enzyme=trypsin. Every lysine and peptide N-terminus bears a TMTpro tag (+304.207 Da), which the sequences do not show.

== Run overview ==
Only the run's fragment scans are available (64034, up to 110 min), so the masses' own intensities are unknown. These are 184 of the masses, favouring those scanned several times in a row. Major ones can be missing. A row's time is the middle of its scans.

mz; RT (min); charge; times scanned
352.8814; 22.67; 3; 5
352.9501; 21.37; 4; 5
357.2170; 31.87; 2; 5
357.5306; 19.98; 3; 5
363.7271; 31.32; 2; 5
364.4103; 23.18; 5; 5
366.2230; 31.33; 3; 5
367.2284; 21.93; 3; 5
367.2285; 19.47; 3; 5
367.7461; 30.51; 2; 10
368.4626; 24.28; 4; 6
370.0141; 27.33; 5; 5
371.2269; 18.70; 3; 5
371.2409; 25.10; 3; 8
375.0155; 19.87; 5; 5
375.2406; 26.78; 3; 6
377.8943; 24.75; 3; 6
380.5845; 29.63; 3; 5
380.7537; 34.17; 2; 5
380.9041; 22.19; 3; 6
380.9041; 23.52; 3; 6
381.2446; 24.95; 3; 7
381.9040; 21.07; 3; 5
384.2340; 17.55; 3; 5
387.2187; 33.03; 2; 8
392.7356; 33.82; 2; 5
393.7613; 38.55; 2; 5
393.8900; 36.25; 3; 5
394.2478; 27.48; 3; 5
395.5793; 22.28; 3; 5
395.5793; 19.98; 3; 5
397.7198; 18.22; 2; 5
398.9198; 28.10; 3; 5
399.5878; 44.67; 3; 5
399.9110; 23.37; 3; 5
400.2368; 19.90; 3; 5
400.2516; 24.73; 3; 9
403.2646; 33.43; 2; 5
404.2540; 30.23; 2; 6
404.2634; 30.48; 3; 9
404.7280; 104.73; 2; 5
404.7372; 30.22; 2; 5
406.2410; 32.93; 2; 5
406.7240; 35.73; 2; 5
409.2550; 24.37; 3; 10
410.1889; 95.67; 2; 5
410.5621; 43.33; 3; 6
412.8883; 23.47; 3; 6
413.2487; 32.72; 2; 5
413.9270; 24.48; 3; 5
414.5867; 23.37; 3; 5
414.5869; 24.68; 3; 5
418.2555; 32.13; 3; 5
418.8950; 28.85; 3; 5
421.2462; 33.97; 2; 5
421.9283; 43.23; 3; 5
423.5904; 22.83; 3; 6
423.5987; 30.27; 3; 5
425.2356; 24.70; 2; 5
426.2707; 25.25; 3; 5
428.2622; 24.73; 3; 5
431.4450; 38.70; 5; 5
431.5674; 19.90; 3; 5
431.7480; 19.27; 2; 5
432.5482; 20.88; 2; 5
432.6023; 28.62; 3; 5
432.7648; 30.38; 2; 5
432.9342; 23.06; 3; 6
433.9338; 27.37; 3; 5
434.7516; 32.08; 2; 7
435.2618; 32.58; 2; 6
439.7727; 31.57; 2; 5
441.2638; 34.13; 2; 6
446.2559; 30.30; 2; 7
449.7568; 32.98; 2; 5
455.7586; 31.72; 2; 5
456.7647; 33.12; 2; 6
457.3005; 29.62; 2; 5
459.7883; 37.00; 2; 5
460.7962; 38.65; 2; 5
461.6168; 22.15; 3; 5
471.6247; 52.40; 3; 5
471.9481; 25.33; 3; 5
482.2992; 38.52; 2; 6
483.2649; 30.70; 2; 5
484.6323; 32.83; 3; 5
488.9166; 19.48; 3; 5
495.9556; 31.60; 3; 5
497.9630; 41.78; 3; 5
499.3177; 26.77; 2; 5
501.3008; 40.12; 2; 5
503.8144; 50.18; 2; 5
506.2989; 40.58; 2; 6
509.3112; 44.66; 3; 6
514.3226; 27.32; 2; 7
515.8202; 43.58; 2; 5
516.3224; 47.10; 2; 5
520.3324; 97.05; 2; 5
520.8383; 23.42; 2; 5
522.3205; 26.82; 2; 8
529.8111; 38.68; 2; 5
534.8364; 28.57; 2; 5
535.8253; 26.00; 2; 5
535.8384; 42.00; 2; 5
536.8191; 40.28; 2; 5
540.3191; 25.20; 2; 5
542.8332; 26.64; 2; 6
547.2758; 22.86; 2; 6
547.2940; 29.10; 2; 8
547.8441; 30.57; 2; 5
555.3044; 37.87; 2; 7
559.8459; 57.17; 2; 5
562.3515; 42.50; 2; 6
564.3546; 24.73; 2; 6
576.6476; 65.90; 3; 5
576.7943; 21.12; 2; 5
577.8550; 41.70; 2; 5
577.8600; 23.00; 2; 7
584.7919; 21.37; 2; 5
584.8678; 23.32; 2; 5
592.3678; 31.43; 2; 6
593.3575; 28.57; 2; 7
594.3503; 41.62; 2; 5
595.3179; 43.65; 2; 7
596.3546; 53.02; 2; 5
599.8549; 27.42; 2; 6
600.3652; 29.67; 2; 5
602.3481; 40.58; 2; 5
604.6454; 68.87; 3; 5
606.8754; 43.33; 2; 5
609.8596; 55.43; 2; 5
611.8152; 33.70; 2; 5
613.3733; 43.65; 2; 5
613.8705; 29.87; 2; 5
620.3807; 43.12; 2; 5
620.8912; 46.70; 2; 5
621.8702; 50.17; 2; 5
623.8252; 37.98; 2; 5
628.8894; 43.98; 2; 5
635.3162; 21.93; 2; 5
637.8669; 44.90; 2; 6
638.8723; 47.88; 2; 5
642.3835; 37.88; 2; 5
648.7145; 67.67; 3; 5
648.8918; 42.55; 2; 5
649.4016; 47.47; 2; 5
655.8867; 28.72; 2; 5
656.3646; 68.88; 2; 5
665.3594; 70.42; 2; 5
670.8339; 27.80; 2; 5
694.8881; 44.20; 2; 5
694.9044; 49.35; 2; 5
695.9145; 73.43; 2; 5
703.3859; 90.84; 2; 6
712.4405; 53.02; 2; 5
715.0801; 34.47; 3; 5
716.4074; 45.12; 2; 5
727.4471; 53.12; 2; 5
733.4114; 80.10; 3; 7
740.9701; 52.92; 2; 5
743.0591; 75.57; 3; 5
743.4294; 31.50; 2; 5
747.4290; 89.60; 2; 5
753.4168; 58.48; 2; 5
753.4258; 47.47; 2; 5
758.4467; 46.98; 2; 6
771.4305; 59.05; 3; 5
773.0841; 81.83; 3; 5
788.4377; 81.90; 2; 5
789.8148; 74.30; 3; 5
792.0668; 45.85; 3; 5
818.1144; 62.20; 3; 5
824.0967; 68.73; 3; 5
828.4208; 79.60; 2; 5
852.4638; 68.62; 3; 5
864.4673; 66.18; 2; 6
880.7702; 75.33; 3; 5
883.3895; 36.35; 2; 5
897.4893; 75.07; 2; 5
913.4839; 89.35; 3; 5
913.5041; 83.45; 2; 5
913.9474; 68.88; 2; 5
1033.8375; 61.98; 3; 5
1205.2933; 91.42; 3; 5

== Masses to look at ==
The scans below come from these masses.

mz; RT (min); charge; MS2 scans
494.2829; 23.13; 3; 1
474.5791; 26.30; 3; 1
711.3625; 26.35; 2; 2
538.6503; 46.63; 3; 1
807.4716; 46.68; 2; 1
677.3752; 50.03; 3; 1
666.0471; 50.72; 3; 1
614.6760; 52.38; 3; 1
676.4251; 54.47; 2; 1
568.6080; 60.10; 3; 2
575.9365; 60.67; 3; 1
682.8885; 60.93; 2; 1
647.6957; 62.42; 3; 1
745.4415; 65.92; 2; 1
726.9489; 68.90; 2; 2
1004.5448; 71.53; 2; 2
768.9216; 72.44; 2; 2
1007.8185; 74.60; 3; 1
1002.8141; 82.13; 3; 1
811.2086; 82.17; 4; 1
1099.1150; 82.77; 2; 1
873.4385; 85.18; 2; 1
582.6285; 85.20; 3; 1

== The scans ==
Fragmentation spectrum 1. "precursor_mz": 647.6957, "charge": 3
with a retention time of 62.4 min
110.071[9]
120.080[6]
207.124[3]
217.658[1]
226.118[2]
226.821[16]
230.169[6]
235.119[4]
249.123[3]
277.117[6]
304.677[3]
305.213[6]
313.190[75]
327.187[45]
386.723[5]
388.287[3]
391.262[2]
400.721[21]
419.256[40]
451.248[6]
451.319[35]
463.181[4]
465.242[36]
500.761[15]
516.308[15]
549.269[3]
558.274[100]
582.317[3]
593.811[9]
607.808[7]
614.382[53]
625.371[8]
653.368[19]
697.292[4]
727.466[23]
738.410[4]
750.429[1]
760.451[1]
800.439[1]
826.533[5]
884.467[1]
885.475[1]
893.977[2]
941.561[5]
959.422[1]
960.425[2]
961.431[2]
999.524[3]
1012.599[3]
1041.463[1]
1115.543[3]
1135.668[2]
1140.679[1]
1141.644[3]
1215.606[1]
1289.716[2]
Sequence: NPHFEADVIYK 50%; else NPHFEADVLYK 50%
Fragments explained for the first candidate:
451.319,y1
614.382,y2
727.466,y3
826.533,y4
941.561,y5
1012.599,y6
1141.644,y7
419.256,b1
516.308,b2
653.368,b3
327.187,b3 2+
800.439,b4
400.721,b4 2+
465.242,b5 2+
500.761,b6 2+
1115.543,b7
558.274,b7 2+
607.808,b8 2+
549.269,b7-H2O 2+
391.262,a1
625.371,a3
207.124,internal PH-CO
235.119,internal PH
249.123,internal FE-CO
277.117,internal FE
463.181,internal FEAD
697.292,internal PHFEAD
110.071,immonium H
120.080,immonium F
305.213,whole tag

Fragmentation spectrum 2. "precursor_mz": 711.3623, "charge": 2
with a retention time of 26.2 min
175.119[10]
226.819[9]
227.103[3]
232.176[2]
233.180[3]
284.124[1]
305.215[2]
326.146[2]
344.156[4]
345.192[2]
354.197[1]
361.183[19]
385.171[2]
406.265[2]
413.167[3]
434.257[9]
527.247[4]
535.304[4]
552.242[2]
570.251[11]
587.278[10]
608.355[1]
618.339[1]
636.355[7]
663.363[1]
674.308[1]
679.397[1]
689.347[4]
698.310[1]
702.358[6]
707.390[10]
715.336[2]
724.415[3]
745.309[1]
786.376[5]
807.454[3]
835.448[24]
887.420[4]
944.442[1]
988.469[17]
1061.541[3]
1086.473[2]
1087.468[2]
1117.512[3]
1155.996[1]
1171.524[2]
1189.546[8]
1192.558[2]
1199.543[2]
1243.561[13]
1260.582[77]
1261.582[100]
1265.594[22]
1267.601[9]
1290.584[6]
Sequence: ETTAQPEGER 99%
Peaks accounted for:
175.119,y1
361.183,y3
587.278,y5
715.336,y6
786.376,y7
887.420,y8
988.469,y9
434.257,b1
535.304,b2
636.355,b3
707.390,b4
835.448,b5
1061.541,b7
344.156,y3-NH3
570.251,y5-NH3
698.310,y6-NH3
618.339,b3-H2O
406.265,a1
608.355,a3
679.397,a4
807.454,a5
702.358,parent-H2O 2+
284.124,internal PEG
413.167,internal PEGE
305.215,whole tag

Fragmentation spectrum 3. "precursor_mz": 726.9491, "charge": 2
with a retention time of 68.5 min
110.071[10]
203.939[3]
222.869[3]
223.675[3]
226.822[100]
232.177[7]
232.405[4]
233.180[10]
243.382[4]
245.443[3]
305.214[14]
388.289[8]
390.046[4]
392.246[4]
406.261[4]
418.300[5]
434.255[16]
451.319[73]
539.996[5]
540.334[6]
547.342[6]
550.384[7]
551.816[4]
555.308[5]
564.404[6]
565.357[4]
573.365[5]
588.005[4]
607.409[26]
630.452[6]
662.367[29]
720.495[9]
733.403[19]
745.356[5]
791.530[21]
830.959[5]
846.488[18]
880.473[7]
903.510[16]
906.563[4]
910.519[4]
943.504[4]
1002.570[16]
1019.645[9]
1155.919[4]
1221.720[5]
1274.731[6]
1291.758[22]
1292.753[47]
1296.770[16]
Sequence: ELDALGVK 99%
Peaks accounted for:
451.319,y1
550.384,y2
607.409,y3
720.495,y4
791.530,y5
906.563,y6
1019.645,y7
434.255,b1
547.342,b2
662.367,b3
733.403,b4
846.488,b5
903.510,b6
1002.570,b7
406.261,a1
305.214,whole tag

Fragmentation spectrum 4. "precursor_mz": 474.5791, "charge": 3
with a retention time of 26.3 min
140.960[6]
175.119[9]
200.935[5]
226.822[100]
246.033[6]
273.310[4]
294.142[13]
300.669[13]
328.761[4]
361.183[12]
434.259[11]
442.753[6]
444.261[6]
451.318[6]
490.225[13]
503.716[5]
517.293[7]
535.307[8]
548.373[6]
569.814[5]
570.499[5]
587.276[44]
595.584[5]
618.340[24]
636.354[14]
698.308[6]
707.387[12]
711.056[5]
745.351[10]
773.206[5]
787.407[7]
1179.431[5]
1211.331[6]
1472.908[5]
The same neutral mass as scan 2, at another charge and at about the same time. Shared peaks include that scan's b1, b2, b3, b4, y1, y3 and y5.
Sequence: ETTAQPEGER 99%
Peaks accounted for:
175.119,y1
361.183,y3
490.225,y4
587.276,y5
294.142,y5 2+
434.259,b1
535.307,b2
636.354,b3
707.387,b4
698.308,y6-NH3
517.293,b2-H2O
618.340,b3-H2O

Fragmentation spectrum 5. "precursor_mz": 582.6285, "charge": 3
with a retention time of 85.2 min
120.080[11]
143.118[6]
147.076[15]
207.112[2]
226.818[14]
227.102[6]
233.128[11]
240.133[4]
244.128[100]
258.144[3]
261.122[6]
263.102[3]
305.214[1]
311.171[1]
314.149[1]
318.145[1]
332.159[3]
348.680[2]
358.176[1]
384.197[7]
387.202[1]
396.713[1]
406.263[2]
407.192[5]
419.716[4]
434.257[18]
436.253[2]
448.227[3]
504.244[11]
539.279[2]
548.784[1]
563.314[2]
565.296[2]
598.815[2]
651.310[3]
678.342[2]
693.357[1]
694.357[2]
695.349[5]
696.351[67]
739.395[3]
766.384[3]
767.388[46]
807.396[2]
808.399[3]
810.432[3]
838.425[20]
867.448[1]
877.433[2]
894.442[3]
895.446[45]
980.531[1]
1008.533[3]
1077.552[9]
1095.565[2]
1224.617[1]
Sequence: EFDAAGISFPYPQ 99%
Peaks accounted for:
147.076,y1
244.128,y2
407.192,y3
504.244,y4
651.310,y5
434.257,b1
696.351,b3
767.388,b4
838.425,b5
895.446,b6
1008.533,b7
1095.565,b8
227.102,y2-NH3
563.314,b2-H2O
678.342,b3-H2O
877.433,b6-H2O
1077.552,b8-H2O
1224.617,b9-H2O
406.263,a1
739.395,a4
810.432,a5
867.448,a6
980.531,a7
233.128,internal PY-CO
240.133,internal GIS-H2O
258.144,internal GIS
261.122,internal PY
263.102,internal FD
314.149,internal SFP-H2O
332.159,internal SFP
358.176,internal PYP
120.080,immonium F
305.214,whole tag

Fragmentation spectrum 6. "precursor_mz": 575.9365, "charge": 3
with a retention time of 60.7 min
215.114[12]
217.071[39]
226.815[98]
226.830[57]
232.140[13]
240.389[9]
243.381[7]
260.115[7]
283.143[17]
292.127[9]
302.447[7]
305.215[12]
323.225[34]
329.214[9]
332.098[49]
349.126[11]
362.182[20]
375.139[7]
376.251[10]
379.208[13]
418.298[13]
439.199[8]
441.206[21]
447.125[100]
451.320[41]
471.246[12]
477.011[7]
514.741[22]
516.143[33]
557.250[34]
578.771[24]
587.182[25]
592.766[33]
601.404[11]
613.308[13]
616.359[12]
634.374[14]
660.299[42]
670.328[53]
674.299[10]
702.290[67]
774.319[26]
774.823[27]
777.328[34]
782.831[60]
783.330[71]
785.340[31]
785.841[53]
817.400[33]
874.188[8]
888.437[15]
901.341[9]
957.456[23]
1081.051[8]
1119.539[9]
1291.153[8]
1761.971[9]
Sequence: HGDDSAFGAYFGR plus a sodium ion in place of a proton (+21.982 Da), site not determined 90%
Peaks accounted for:
232.140,y2
379.208,y3
613.308,y5
670.328,y6
817.400,y7
888.437,y8
557.250,b8 2+
592.766,b9 2+
674.299,b10 2+
215.114,y2-NH3
362.182,y3-NH3
957.456,y9-H2O
305.215,whole tag

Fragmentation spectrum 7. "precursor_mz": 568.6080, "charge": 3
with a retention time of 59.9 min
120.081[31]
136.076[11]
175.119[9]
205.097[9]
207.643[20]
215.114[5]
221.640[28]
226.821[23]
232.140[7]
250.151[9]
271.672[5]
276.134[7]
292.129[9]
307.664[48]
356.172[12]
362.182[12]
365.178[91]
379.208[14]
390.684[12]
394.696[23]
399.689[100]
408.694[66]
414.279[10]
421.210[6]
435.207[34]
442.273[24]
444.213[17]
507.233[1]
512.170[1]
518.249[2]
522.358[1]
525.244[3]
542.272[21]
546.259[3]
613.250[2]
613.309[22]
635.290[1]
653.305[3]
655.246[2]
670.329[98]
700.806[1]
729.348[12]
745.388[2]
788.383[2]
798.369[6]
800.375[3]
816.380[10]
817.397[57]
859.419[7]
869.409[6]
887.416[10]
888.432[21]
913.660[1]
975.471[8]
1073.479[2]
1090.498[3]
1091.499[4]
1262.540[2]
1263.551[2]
Compared with scan 6, this peptide measures about 21.99 Da lighter. Recurring here: that scan's y2, y3, y5, y6, y7 and y8. Moved by the same mass, divided by the ion's charge: that scan's b8 2+ to 546.259.
Sequence: HGDDSAFGAYFGR 99%
Peaks accounted for:
175.119,y1
232.140,y2
379.208,y3
542.272,y4
613.309,y5
670.329,y6
817.397,y7
888.432,y8
975.471,y9
1090.498,y10
1262.540,y12
442.273,b1
221.640,b1 2+
250.151,b2 2+
307.664,b3 2+
729.348,b4
365.178,b4 2+
816.380,b5
408.694,b5 2+
887.416,b6
444.213,b6 2+
1091.499,b8
546.259,b8 2+
215.114,y2-NH3
362.182,y3-NH3
525.244,y4-NH3
653.305,y6-NH3
800.375,y7-NH3
356.172,b4-H2O 2+
798.369,b5-H2O
399.689,b5-H2O 2+
869.409,b6-H2O
435.207,b6-H2O 2+
414.279,a1
788.383,a5
859.419,a6
205.097,internal FG
276.134,internal AFG
292.129,internal GAY
120.081,immonium F
136.076,immonium Y
1263.551,y12 13C

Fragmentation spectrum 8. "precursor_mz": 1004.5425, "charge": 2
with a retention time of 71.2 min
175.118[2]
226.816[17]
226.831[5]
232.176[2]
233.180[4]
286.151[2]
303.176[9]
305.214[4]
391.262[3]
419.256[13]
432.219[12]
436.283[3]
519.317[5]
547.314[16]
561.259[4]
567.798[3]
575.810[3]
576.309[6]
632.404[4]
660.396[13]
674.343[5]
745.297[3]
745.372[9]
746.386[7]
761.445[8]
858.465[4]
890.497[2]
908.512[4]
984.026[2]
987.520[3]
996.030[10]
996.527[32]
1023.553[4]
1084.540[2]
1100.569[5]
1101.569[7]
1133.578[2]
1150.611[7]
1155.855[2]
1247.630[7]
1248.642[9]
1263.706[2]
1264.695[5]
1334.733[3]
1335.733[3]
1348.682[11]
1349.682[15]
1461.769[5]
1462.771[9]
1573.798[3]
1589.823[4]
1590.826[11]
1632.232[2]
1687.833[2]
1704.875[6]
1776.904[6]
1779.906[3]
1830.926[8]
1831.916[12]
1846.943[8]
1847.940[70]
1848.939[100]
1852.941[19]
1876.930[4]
Sequence: NQLTFNQIALEEAGR 99%
Peaks accounted for:
175.118,y1
303.176,y3
432.219,y4
561.259,y5
674.343,y6
858.465,y8
1100.569,y10
1247.630,y11
1348.682,y12
1461.769,y13
1589.823,y14
419.256,b1
547.314,b2
660.396,b3
761.445,b4
908.512,b5
1150.611,b7
1263.706,b8
1334.733,b9
286.151,y3-NH3
890.497,b5-H2O
1133.578,b7-NH3
391.262,a1
519.317,a2
632.404,a3
996.030,parent-NH3 2+
305.214,whole tag
1101.569,y10 13C
1248.642,y11 13C
1335.733,b9 13C
1349.682,y12 13C
1462.771,y13 13C

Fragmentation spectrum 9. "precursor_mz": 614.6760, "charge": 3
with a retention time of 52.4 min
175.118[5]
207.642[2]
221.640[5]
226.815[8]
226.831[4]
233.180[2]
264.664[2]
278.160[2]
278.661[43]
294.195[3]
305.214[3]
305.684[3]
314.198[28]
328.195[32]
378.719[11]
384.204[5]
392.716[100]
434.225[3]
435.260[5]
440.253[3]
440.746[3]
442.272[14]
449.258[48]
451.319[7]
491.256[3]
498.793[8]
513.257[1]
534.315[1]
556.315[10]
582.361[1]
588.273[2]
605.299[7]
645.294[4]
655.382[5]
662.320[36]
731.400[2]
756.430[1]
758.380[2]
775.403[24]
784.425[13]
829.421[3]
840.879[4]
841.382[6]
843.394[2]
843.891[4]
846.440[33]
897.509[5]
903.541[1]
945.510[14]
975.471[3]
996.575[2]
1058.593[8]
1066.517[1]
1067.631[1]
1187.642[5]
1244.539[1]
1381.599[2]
Sequence: HNVELVAIGNGTASR 99%
Peaks accounted for:
175.118,y1
491.256,y5
605.299,y6
662.320,y7
775.403,y8
846.440,y9
945.510,y10
1058.593,y11
1187.642,y12
442.272,b1
221.640,b1 2+
556.315,b2
278.661,b2 2+
655.382,b3
328.195,b3 2+
784.425,b4
392.716,b4 2+
897.509,b5
449.258,b5 2+
996.575,b6
498.793,b6 2+
534.315,b7 2+
588.273,y6-NH3
645.294,y7-NH3
758.380,y8-NH3
829.421,y9-NH3
384.204,b4-NH3 2+
440.253,b5-H2O 2+
440.746,b5-NH3 2+
756.430,a4
305.214,whole tag

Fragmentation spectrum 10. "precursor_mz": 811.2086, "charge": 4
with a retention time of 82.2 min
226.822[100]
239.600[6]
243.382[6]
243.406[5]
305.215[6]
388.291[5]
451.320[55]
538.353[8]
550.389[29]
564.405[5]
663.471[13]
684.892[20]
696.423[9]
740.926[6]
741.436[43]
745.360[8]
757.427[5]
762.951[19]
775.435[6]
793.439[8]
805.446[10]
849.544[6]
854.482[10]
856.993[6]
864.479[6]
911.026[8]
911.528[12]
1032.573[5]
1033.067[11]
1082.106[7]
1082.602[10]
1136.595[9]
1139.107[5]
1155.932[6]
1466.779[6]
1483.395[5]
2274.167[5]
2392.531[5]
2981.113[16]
Sequence: NMATDVKLPELGEGVTEGELVK 90%
Peaks accounted for:
451.320,y1
550.389,y2
663.471,y3
849.544,y5
684.892,b7 2+
741.436,b8 2+
854.482,b10 2+
911.026,b11 2+
1032.573,b14 2+
1082.106,b15 2+
305.215,whole tag
911.528,b11 2+ 13C
1033.067,b14 2+ 13C
1082.602,b15 2+ 13C

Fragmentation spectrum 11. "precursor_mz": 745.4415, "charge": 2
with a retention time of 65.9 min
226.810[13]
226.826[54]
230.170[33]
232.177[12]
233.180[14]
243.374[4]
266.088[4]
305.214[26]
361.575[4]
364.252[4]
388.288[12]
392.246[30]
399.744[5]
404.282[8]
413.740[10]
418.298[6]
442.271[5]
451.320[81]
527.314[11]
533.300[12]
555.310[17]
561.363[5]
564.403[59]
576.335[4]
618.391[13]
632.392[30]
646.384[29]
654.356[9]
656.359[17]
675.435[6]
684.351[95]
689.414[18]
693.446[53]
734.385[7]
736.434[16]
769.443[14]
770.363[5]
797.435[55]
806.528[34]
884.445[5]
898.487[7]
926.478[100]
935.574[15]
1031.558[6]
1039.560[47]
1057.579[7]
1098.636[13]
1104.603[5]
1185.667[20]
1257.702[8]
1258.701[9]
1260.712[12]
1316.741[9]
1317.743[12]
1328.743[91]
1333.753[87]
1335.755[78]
Sequence: SYEIELK 99%
Peaks accounted for:
451.320,y1
564.403,y2
693.446,y3
806.528,y4
935.574,y5
1098.636,y6
392.246,b1
555.310,b2
684.351,b3
797.435,b4
926.478,b5
1039.560,b6
675.435,y3-H2O
364.252,a1
527.314,a2
656.359,a3
769.443,a4
898.487,a5
736.434,parent-H2O 2+
305.214,whole tag

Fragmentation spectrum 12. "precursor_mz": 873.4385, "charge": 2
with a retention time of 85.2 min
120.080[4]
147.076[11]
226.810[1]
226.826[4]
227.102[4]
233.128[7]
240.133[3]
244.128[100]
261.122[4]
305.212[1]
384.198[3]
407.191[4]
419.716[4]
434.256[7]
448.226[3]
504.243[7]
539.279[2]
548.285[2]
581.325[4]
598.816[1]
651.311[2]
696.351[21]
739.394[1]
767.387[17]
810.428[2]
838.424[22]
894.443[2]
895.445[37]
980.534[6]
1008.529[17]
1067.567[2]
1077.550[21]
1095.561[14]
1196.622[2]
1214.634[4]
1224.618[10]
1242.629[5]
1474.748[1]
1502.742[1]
The same neutral mass as scan 5, at another charge and at about the same time. Shared peaks include scan 5's b6, b7, b8, y1, y2, y3, y4 and y5.
Sequence: EFDAAGISFPYPQ 99%
Peaks accounted for:
147.076,y1
244.128,y2
407.191,y3
504.243,y4
651.311,y5
434.256,b1
581.325,b2
696.351,b3
767.387,b4
838.424,b5
895.445,b6
1008.529,b7
1095.561,b8
1242.629,b9
1502.742,b11
227.102,y2-NH3
1077.550,b8-H2O
1224.618,b9-H2O
739.394,a4
810.428,a5
980.534,a7
1067.567,a8
1214.634,a9
1474.748,a11
233.128,internal PY-CO
261.122,internal PY
120.080,immonium F
305.212,whole tag

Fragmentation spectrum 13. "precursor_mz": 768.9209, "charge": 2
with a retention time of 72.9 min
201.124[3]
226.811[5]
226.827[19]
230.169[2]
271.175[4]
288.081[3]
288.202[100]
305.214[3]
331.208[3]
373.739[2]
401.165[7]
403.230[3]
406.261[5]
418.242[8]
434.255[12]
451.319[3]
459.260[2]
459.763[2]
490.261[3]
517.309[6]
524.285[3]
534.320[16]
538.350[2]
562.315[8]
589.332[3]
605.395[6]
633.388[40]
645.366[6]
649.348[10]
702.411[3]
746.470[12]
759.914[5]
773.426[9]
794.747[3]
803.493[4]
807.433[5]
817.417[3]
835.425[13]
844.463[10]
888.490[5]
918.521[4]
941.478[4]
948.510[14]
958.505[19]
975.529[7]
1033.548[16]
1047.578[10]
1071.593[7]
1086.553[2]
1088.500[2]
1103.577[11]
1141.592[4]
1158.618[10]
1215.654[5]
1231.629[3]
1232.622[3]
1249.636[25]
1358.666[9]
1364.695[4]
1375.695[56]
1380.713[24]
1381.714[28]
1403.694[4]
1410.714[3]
Sequence: EQSWLVSDLR 99%
Peaks accounted for:
288.202,y2
403.230,y3
490.261,y4
589.332,y5
702.411,y6
888.490,y7
975.529,y8
1103.577,y9
434.255,b1
562.315,b2
649.348,b3
835.425,b4
948.510,b5
1047.578,b6
1249.636,b8
271.175,y2-NH3
958.505,y8-NH3
1086.553,y9-NH3
817.417,b4-H2O
1231.629,b8-H2O
1232.622,b8-NH3
406.261,a1
534.320,a2
807.433,a4
759.914,parent-H2O 2+
305.214,whole tag

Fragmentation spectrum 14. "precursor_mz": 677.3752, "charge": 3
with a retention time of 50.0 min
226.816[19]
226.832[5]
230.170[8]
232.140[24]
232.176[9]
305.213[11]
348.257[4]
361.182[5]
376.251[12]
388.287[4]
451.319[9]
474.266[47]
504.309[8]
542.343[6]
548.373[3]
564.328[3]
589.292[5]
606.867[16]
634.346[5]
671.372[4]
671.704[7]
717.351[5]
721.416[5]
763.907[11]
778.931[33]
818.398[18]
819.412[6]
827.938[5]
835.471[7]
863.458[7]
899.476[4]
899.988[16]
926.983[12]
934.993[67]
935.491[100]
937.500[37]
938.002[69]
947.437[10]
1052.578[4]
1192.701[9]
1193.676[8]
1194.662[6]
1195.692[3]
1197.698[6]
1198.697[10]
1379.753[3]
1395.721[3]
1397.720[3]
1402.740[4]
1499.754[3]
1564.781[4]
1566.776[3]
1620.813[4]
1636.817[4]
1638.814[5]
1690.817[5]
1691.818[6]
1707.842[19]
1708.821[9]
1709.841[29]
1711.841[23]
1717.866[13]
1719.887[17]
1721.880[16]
Sequence: AQFKETQDLEGR 99%
Peaks accounted for:
232.140,y2
361.182,y3
474.266,y4
589.292,y5
717.351,y6
818.398,y7
947.437,y8
1379.753,y9
763.907,y10 2+
827.938,y11 2+
376.251,b1
504.309,b2
542.343,b4 2+
606.867,b5 2+
721.416,b7 2+
778.931,b8 2+
835.471,b9 2+
899.988,b10 2+
634.346,b3-NH3
1195.692,b5-NH3
348.257,a1
671.372,parent-H2O 3+
671.704,parent-NH3 3+
305.213,whole tag

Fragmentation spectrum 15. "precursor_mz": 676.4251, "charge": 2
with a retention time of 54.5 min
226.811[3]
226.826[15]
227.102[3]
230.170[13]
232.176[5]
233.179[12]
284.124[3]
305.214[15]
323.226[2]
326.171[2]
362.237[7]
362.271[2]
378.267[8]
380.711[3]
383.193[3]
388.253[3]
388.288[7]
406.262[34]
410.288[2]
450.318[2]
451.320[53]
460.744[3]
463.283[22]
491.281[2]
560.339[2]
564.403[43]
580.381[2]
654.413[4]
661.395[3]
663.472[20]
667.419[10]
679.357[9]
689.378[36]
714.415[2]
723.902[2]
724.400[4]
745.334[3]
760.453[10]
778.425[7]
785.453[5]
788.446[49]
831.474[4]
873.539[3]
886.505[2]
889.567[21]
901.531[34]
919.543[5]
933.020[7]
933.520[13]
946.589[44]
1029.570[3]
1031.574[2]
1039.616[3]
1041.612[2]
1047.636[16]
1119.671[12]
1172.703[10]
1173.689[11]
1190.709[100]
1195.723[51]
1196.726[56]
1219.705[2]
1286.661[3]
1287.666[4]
Sequence: TGPEVLK 99%
Peaks accounted for:
451.320,y1
564.403,y2
663.472,y3
889.567,y5
946.589,y6
406.262,b1
463.283,b2
560.339,b3
689.378,b4
788.446,b5
901.531,b6
378.267,a1
760.453,a5
873.539,a6
667.419,parent-H2O 2+
227.102,internal PE
284.124,internal GPE
326.171,internal PEV
383.193,internal GPEV
305.214,whole tag

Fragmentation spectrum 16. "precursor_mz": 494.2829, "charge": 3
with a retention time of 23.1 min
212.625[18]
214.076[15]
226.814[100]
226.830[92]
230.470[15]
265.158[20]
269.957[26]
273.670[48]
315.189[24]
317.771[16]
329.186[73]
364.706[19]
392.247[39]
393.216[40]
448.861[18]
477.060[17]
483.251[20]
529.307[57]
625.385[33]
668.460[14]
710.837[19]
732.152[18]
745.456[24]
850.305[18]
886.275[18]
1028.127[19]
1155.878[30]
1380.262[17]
Sequence: SHQAGASSK 99%
Peaks accounted for:
625.385,y3
392.247,b1
529.307,b2
265.158,b2 2+
329.186,b3 2+
364.706,b4 2+
393.216,b5 2+

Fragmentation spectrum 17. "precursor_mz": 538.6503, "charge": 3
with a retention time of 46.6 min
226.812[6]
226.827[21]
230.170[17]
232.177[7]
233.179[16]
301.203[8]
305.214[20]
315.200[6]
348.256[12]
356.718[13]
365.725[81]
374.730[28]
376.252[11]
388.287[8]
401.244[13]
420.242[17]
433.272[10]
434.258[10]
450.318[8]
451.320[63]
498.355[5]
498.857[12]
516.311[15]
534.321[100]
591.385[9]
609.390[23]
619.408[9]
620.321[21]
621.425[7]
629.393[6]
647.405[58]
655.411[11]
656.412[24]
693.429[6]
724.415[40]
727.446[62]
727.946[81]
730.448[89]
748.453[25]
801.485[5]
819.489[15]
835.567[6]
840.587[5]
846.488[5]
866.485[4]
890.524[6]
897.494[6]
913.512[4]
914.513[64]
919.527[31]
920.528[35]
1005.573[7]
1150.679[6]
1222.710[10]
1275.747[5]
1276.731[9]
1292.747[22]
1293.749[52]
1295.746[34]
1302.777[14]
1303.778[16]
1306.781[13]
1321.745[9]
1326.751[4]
Sequence: AGTITAAN(+0.98)ASK 99%
Peaks accounted for:
451.320,y1
609.390,y3
724.415,y4
866.485,y6
376.252,b1
433.272,b2
534.321,b3
647.405,b4
748.453,b5
819.489,b6
890.524,b7
516.311,b3-H2O
629.393,b4-H2O
730.448,b5-H2O
801.485,b6-H2O
348.256,a1
619.408,a4
305.214,whole tag

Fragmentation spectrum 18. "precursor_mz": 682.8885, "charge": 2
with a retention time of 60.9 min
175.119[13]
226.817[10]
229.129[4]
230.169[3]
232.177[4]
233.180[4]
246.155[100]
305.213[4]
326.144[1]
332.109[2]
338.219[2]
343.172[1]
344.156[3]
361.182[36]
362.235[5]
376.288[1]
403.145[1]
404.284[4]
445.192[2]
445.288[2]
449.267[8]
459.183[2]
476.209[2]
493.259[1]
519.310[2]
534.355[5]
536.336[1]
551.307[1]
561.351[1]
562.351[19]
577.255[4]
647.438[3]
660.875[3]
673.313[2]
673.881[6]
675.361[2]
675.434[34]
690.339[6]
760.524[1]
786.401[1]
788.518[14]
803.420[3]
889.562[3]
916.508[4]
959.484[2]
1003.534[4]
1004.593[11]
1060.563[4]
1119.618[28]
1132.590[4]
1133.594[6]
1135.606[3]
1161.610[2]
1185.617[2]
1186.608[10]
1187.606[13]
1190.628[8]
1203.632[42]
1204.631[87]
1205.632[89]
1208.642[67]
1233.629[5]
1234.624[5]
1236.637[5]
Sequence: GSLLLTDDAR 99%
Peaks accounted for:
175.119,y1
246.155,y2
361.182,y3
476.209,y4
577.255,y5
690.339,y6
803.420,y7
916.508,y8
1003.534,y9
362.235,b1
449.267,b2
562.351,b3
675.434,b4
788.518,b5
889.562,b6
1004.593,b7
1119.618,b8
229.129,y2-NH3
343.172,y3-H2O
344.156,y3-NH3
459.183,y4-NH3
673.313,y6-NH3
786.401,y7-NH3
534.355,a3
647.438,a4
760.524,a5
673.881,parent-H2O 2+
332.109,internal TDD
403.145,internal TDDA
445.192,internal LTDD
305.213,whole tag

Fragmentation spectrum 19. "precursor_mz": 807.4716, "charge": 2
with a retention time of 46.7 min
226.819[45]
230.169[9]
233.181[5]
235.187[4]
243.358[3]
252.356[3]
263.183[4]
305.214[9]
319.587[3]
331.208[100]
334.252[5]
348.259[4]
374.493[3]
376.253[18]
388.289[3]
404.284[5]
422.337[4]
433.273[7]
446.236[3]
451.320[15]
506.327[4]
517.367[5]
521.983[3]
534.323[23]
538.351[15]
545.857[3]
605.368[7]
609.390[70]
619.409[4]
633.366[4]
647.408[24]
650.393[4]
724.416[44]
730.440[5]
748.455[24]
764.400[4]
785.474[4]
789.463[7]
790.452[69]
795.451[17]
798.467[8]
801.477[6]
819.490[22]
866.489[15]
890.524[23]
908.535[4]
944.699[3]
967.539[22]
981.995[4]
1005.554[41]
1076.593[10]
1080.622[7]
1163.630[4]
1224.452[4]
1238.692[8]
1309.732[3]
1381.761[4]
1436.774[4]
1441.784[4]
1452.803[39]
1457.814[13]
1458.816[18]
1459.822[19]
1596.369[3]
The same neutral mass as scan 17, at another charge and at about the same time. Recurring here: that scan's b4, b5, b6, b7, y1, y3, y4 and y6.
Sequence: AGTITAAN(+0.98)ASK 99%
Peaks accounted for:
451.320,y1
538.351,y2
609.390,y3
724.416,y4
795.451,y5
866.489,y6
967.539,y7
1080.622,y8
1238.692,y10
376.253,b1
433.273,b2
534.323,b3
647.408,b4
748.455,b5
819.490,b6
890.524,b7
1005.554,b8
1076.593,b9
1163.630,b10
730.440,b5-H2O
801.477,b6-H2O
348.259,a1
506.327,a3
619.409,a4
798.467,parent-H2O 2+
305.214,whole tag

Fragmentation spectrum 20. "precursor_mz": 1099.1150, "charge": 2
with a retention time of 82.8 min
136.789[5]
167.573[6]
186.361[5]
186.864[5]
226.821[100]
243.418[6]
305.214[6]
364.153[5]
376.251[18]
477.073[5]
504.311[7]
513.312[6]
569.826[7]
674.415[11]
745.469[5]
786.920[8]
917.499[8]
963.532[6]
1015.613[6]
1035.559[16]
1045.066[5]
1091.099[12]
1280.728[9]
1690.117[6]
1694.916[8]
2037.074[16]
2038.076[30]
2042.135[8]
Sequence: AQGIQDEQVLNALAAVPR 90%
Peaks accounted for:
513.312,y5
1280.728,y12
376.251,b1
504.311,b2
674.415,b4
917.499,b6
305.214,whole tag

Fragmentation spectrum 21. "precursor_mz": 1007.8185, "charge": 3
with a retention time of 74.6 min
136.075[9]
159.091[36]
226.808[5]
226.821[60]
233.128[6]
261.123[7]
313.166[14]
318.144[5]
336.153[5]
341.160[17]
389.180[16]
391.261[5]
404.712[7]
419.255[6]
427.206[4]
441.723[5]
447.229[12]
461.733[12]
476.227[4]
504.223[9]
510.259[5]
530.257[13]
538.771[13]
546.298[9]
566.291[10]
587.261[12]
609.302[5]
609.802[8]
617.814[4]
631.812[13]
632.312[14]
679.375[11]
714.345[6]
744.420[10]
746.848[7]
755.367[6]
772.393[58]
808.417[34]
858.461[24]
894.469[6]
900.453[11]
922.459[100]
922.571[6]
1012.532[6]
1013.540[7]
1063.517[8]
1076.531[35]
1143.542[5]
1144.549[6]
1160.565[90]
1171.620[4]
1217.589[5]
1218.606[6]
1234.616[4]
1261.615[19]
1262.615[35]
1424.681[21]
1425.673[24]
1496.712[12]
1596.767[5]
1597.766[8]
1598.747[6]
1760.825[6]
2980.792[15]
Sequence: NM(+15.99)LENPGWYTAYTPYQPEVSQGR 98%
Peaks accounted for:
447.229,y4
546.298,y5
772.393,y7
900.453,y8
1063.517,y9
1160.565,y10
1261.615,y11
1424.681,y12
1596.767,y14
419.255,b1
566.291,b2
679.375,b3
808.417,b4
922.459,b5
1076.531,b7
1262.615,b8
1425.673,b9
1597.766,b11
1760.825,b12
755.367,y7-NH3
441.723,y8-H2O 2+
1143.542,y10-NH3
744.420,b4-CH4SO
858.461,b5-CH4SO
1012.532,b7-CH4SO
391.261,a1
894.469,a5
1234.616,a8
233.128,internal PY-CO
261.123,internal PY
318.144,internal YTA-H2O
336.153,internal YTA
341.160,internal PGW
389.180,internal PYQ
504.223,internal PGWY
714.345,internal PYQPEV
136.075,immonium Y
159.091,immonium W
1013.540,b7-CH4SO 13C
1144.549,y10-NH3 13C

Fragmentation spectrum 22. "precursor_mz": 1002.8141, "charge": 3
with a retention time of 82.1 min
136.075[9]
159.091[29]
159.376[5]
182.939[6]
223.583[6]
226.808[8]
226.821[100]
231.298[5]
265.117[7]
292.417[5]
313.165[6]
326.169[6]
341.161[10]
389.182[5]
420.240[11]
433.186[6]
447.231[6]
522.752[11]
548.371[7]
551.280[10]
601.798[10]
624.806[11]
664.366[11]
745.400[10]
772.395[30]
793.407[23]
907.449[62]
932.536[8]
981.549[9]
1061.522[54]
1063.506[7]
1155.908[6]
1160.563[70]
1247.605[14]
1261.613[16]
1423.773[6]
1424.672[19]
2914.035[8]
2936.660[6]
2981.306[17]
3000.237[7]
Compared with scan 21, this peptide measures about 15.01 Da lighter. Shared peaks include that scan's y4, y7, y9, y10, y11 and y12. Shifted by that mass: scan 21's b2 to 551.280, b3 to 664.366, b4 to 793.407, b5 to 907.449, b7 to 1061.522.
Sequence: N(+0.98)MLENPGWYTAYTPYQPEVSQGR 99%
Peaks accounted for:
447.231,y4
772.395,y7
1063.506,y9
1160.563,y10
1261.613,y11
1424.672,y12
420.240,b1
551.280,b2
664.366,b3
793.407,b4
907.449,b5
1061.522,b7
1247.605,b8
265.117,internal YT
326.169,internal PEV
341.161,internal PGW
389.182,internal PYQ
136.075,immonium Y
159.091,immonium W

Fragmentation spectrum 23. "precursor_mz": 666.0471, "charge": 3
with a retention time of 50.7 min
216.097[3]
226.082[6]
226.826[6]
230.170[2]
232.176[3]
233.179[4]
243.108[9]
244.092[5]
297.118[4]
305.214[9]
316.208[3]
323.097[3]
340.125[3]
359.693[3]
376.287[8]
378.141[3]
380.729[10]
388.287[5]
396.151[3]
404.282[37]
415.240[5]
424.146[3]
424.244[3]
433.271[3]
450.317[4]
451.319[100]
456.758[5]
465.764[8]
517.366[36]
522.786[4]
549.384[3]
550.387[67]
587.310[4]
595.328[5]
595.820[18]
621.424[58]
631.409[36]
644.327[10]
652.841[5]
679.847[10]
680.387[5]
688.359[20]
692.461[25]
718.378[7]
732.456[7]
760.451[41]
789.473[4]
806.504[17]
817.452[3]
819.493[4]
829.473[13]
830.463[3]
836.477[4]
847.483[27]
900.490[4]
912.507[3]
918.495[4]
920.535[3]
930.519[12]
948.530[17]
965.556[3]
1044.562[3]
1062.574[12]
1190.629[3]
Sequence: VINESTNQNAAVK 99%
Peaks accounted for:
451.319,y1
550.387,y2
621.424,y3
692.461,y4
806.504,y5
404.282,b1
517.366,b2
631.409,b3
760.451,b4
847.483,b5
948.530,b6
1062.574,b7
1190.629,b8
789.473,y5-NH3
829.473,b5-H2O
830.463,b5-NH3
930.519,b6-H2O
1044.562,b7-H2O
376.287,a1
732.456,a4
819.493,a5
920.535,a6
216.097,internal TN
226.082,internal NE-H2O
243.108,internal NQ
244.092,internal NE
305.214,whole tag

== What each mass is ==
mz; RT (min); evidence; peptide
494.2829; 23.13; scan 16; SHQAGASSK
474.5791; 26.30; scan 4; ETTAQPEGER
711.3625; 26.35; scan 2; ETTAQPEGER
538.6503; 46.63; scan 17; AGTITAAN(+0.98)ASK
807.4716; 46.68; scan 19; AGTITAAN(+0.98)ASK
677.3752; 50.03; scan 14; AQFKETQDLEGR
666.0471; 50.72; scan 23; VINESTNQNAAVK
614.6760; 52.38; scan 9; HNVELVAIGNGTASR
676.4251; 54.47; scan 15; TGPEVLK
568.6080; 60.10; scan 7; HGDDSAFGAYFGR
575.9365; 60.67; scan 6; HGDDSAFGAYFGR plus a sodium ion in place of a proton (+21.982 Da), site not determined
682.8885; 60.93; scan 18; GSLLLTDDAR
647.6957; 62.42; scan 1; NPHFEADVIYK (I or L uncertain)
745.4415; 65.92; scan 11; SYEIELK
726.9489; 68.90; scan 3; ELDALGVK
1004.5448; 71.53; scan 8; NQLTFNQIALEEAGR
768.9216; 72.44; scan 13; EQSWLVSDLR
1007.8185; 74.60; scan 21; NM(+15.99)LENPGWYTAYTPYQPEVSQGR
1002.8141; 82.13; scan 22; N(+0.98)MLENPGWYTAYTPYQPEVSQGR
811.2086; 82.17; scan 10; NMATDVKLPELGEGVTEGELVK
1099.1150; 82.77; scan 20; AQGIQDEQVLNALAAVPR
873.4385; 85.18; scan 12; EFDAAGISFPYPQ
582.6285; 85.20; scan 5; EFDAAGISFPYPQ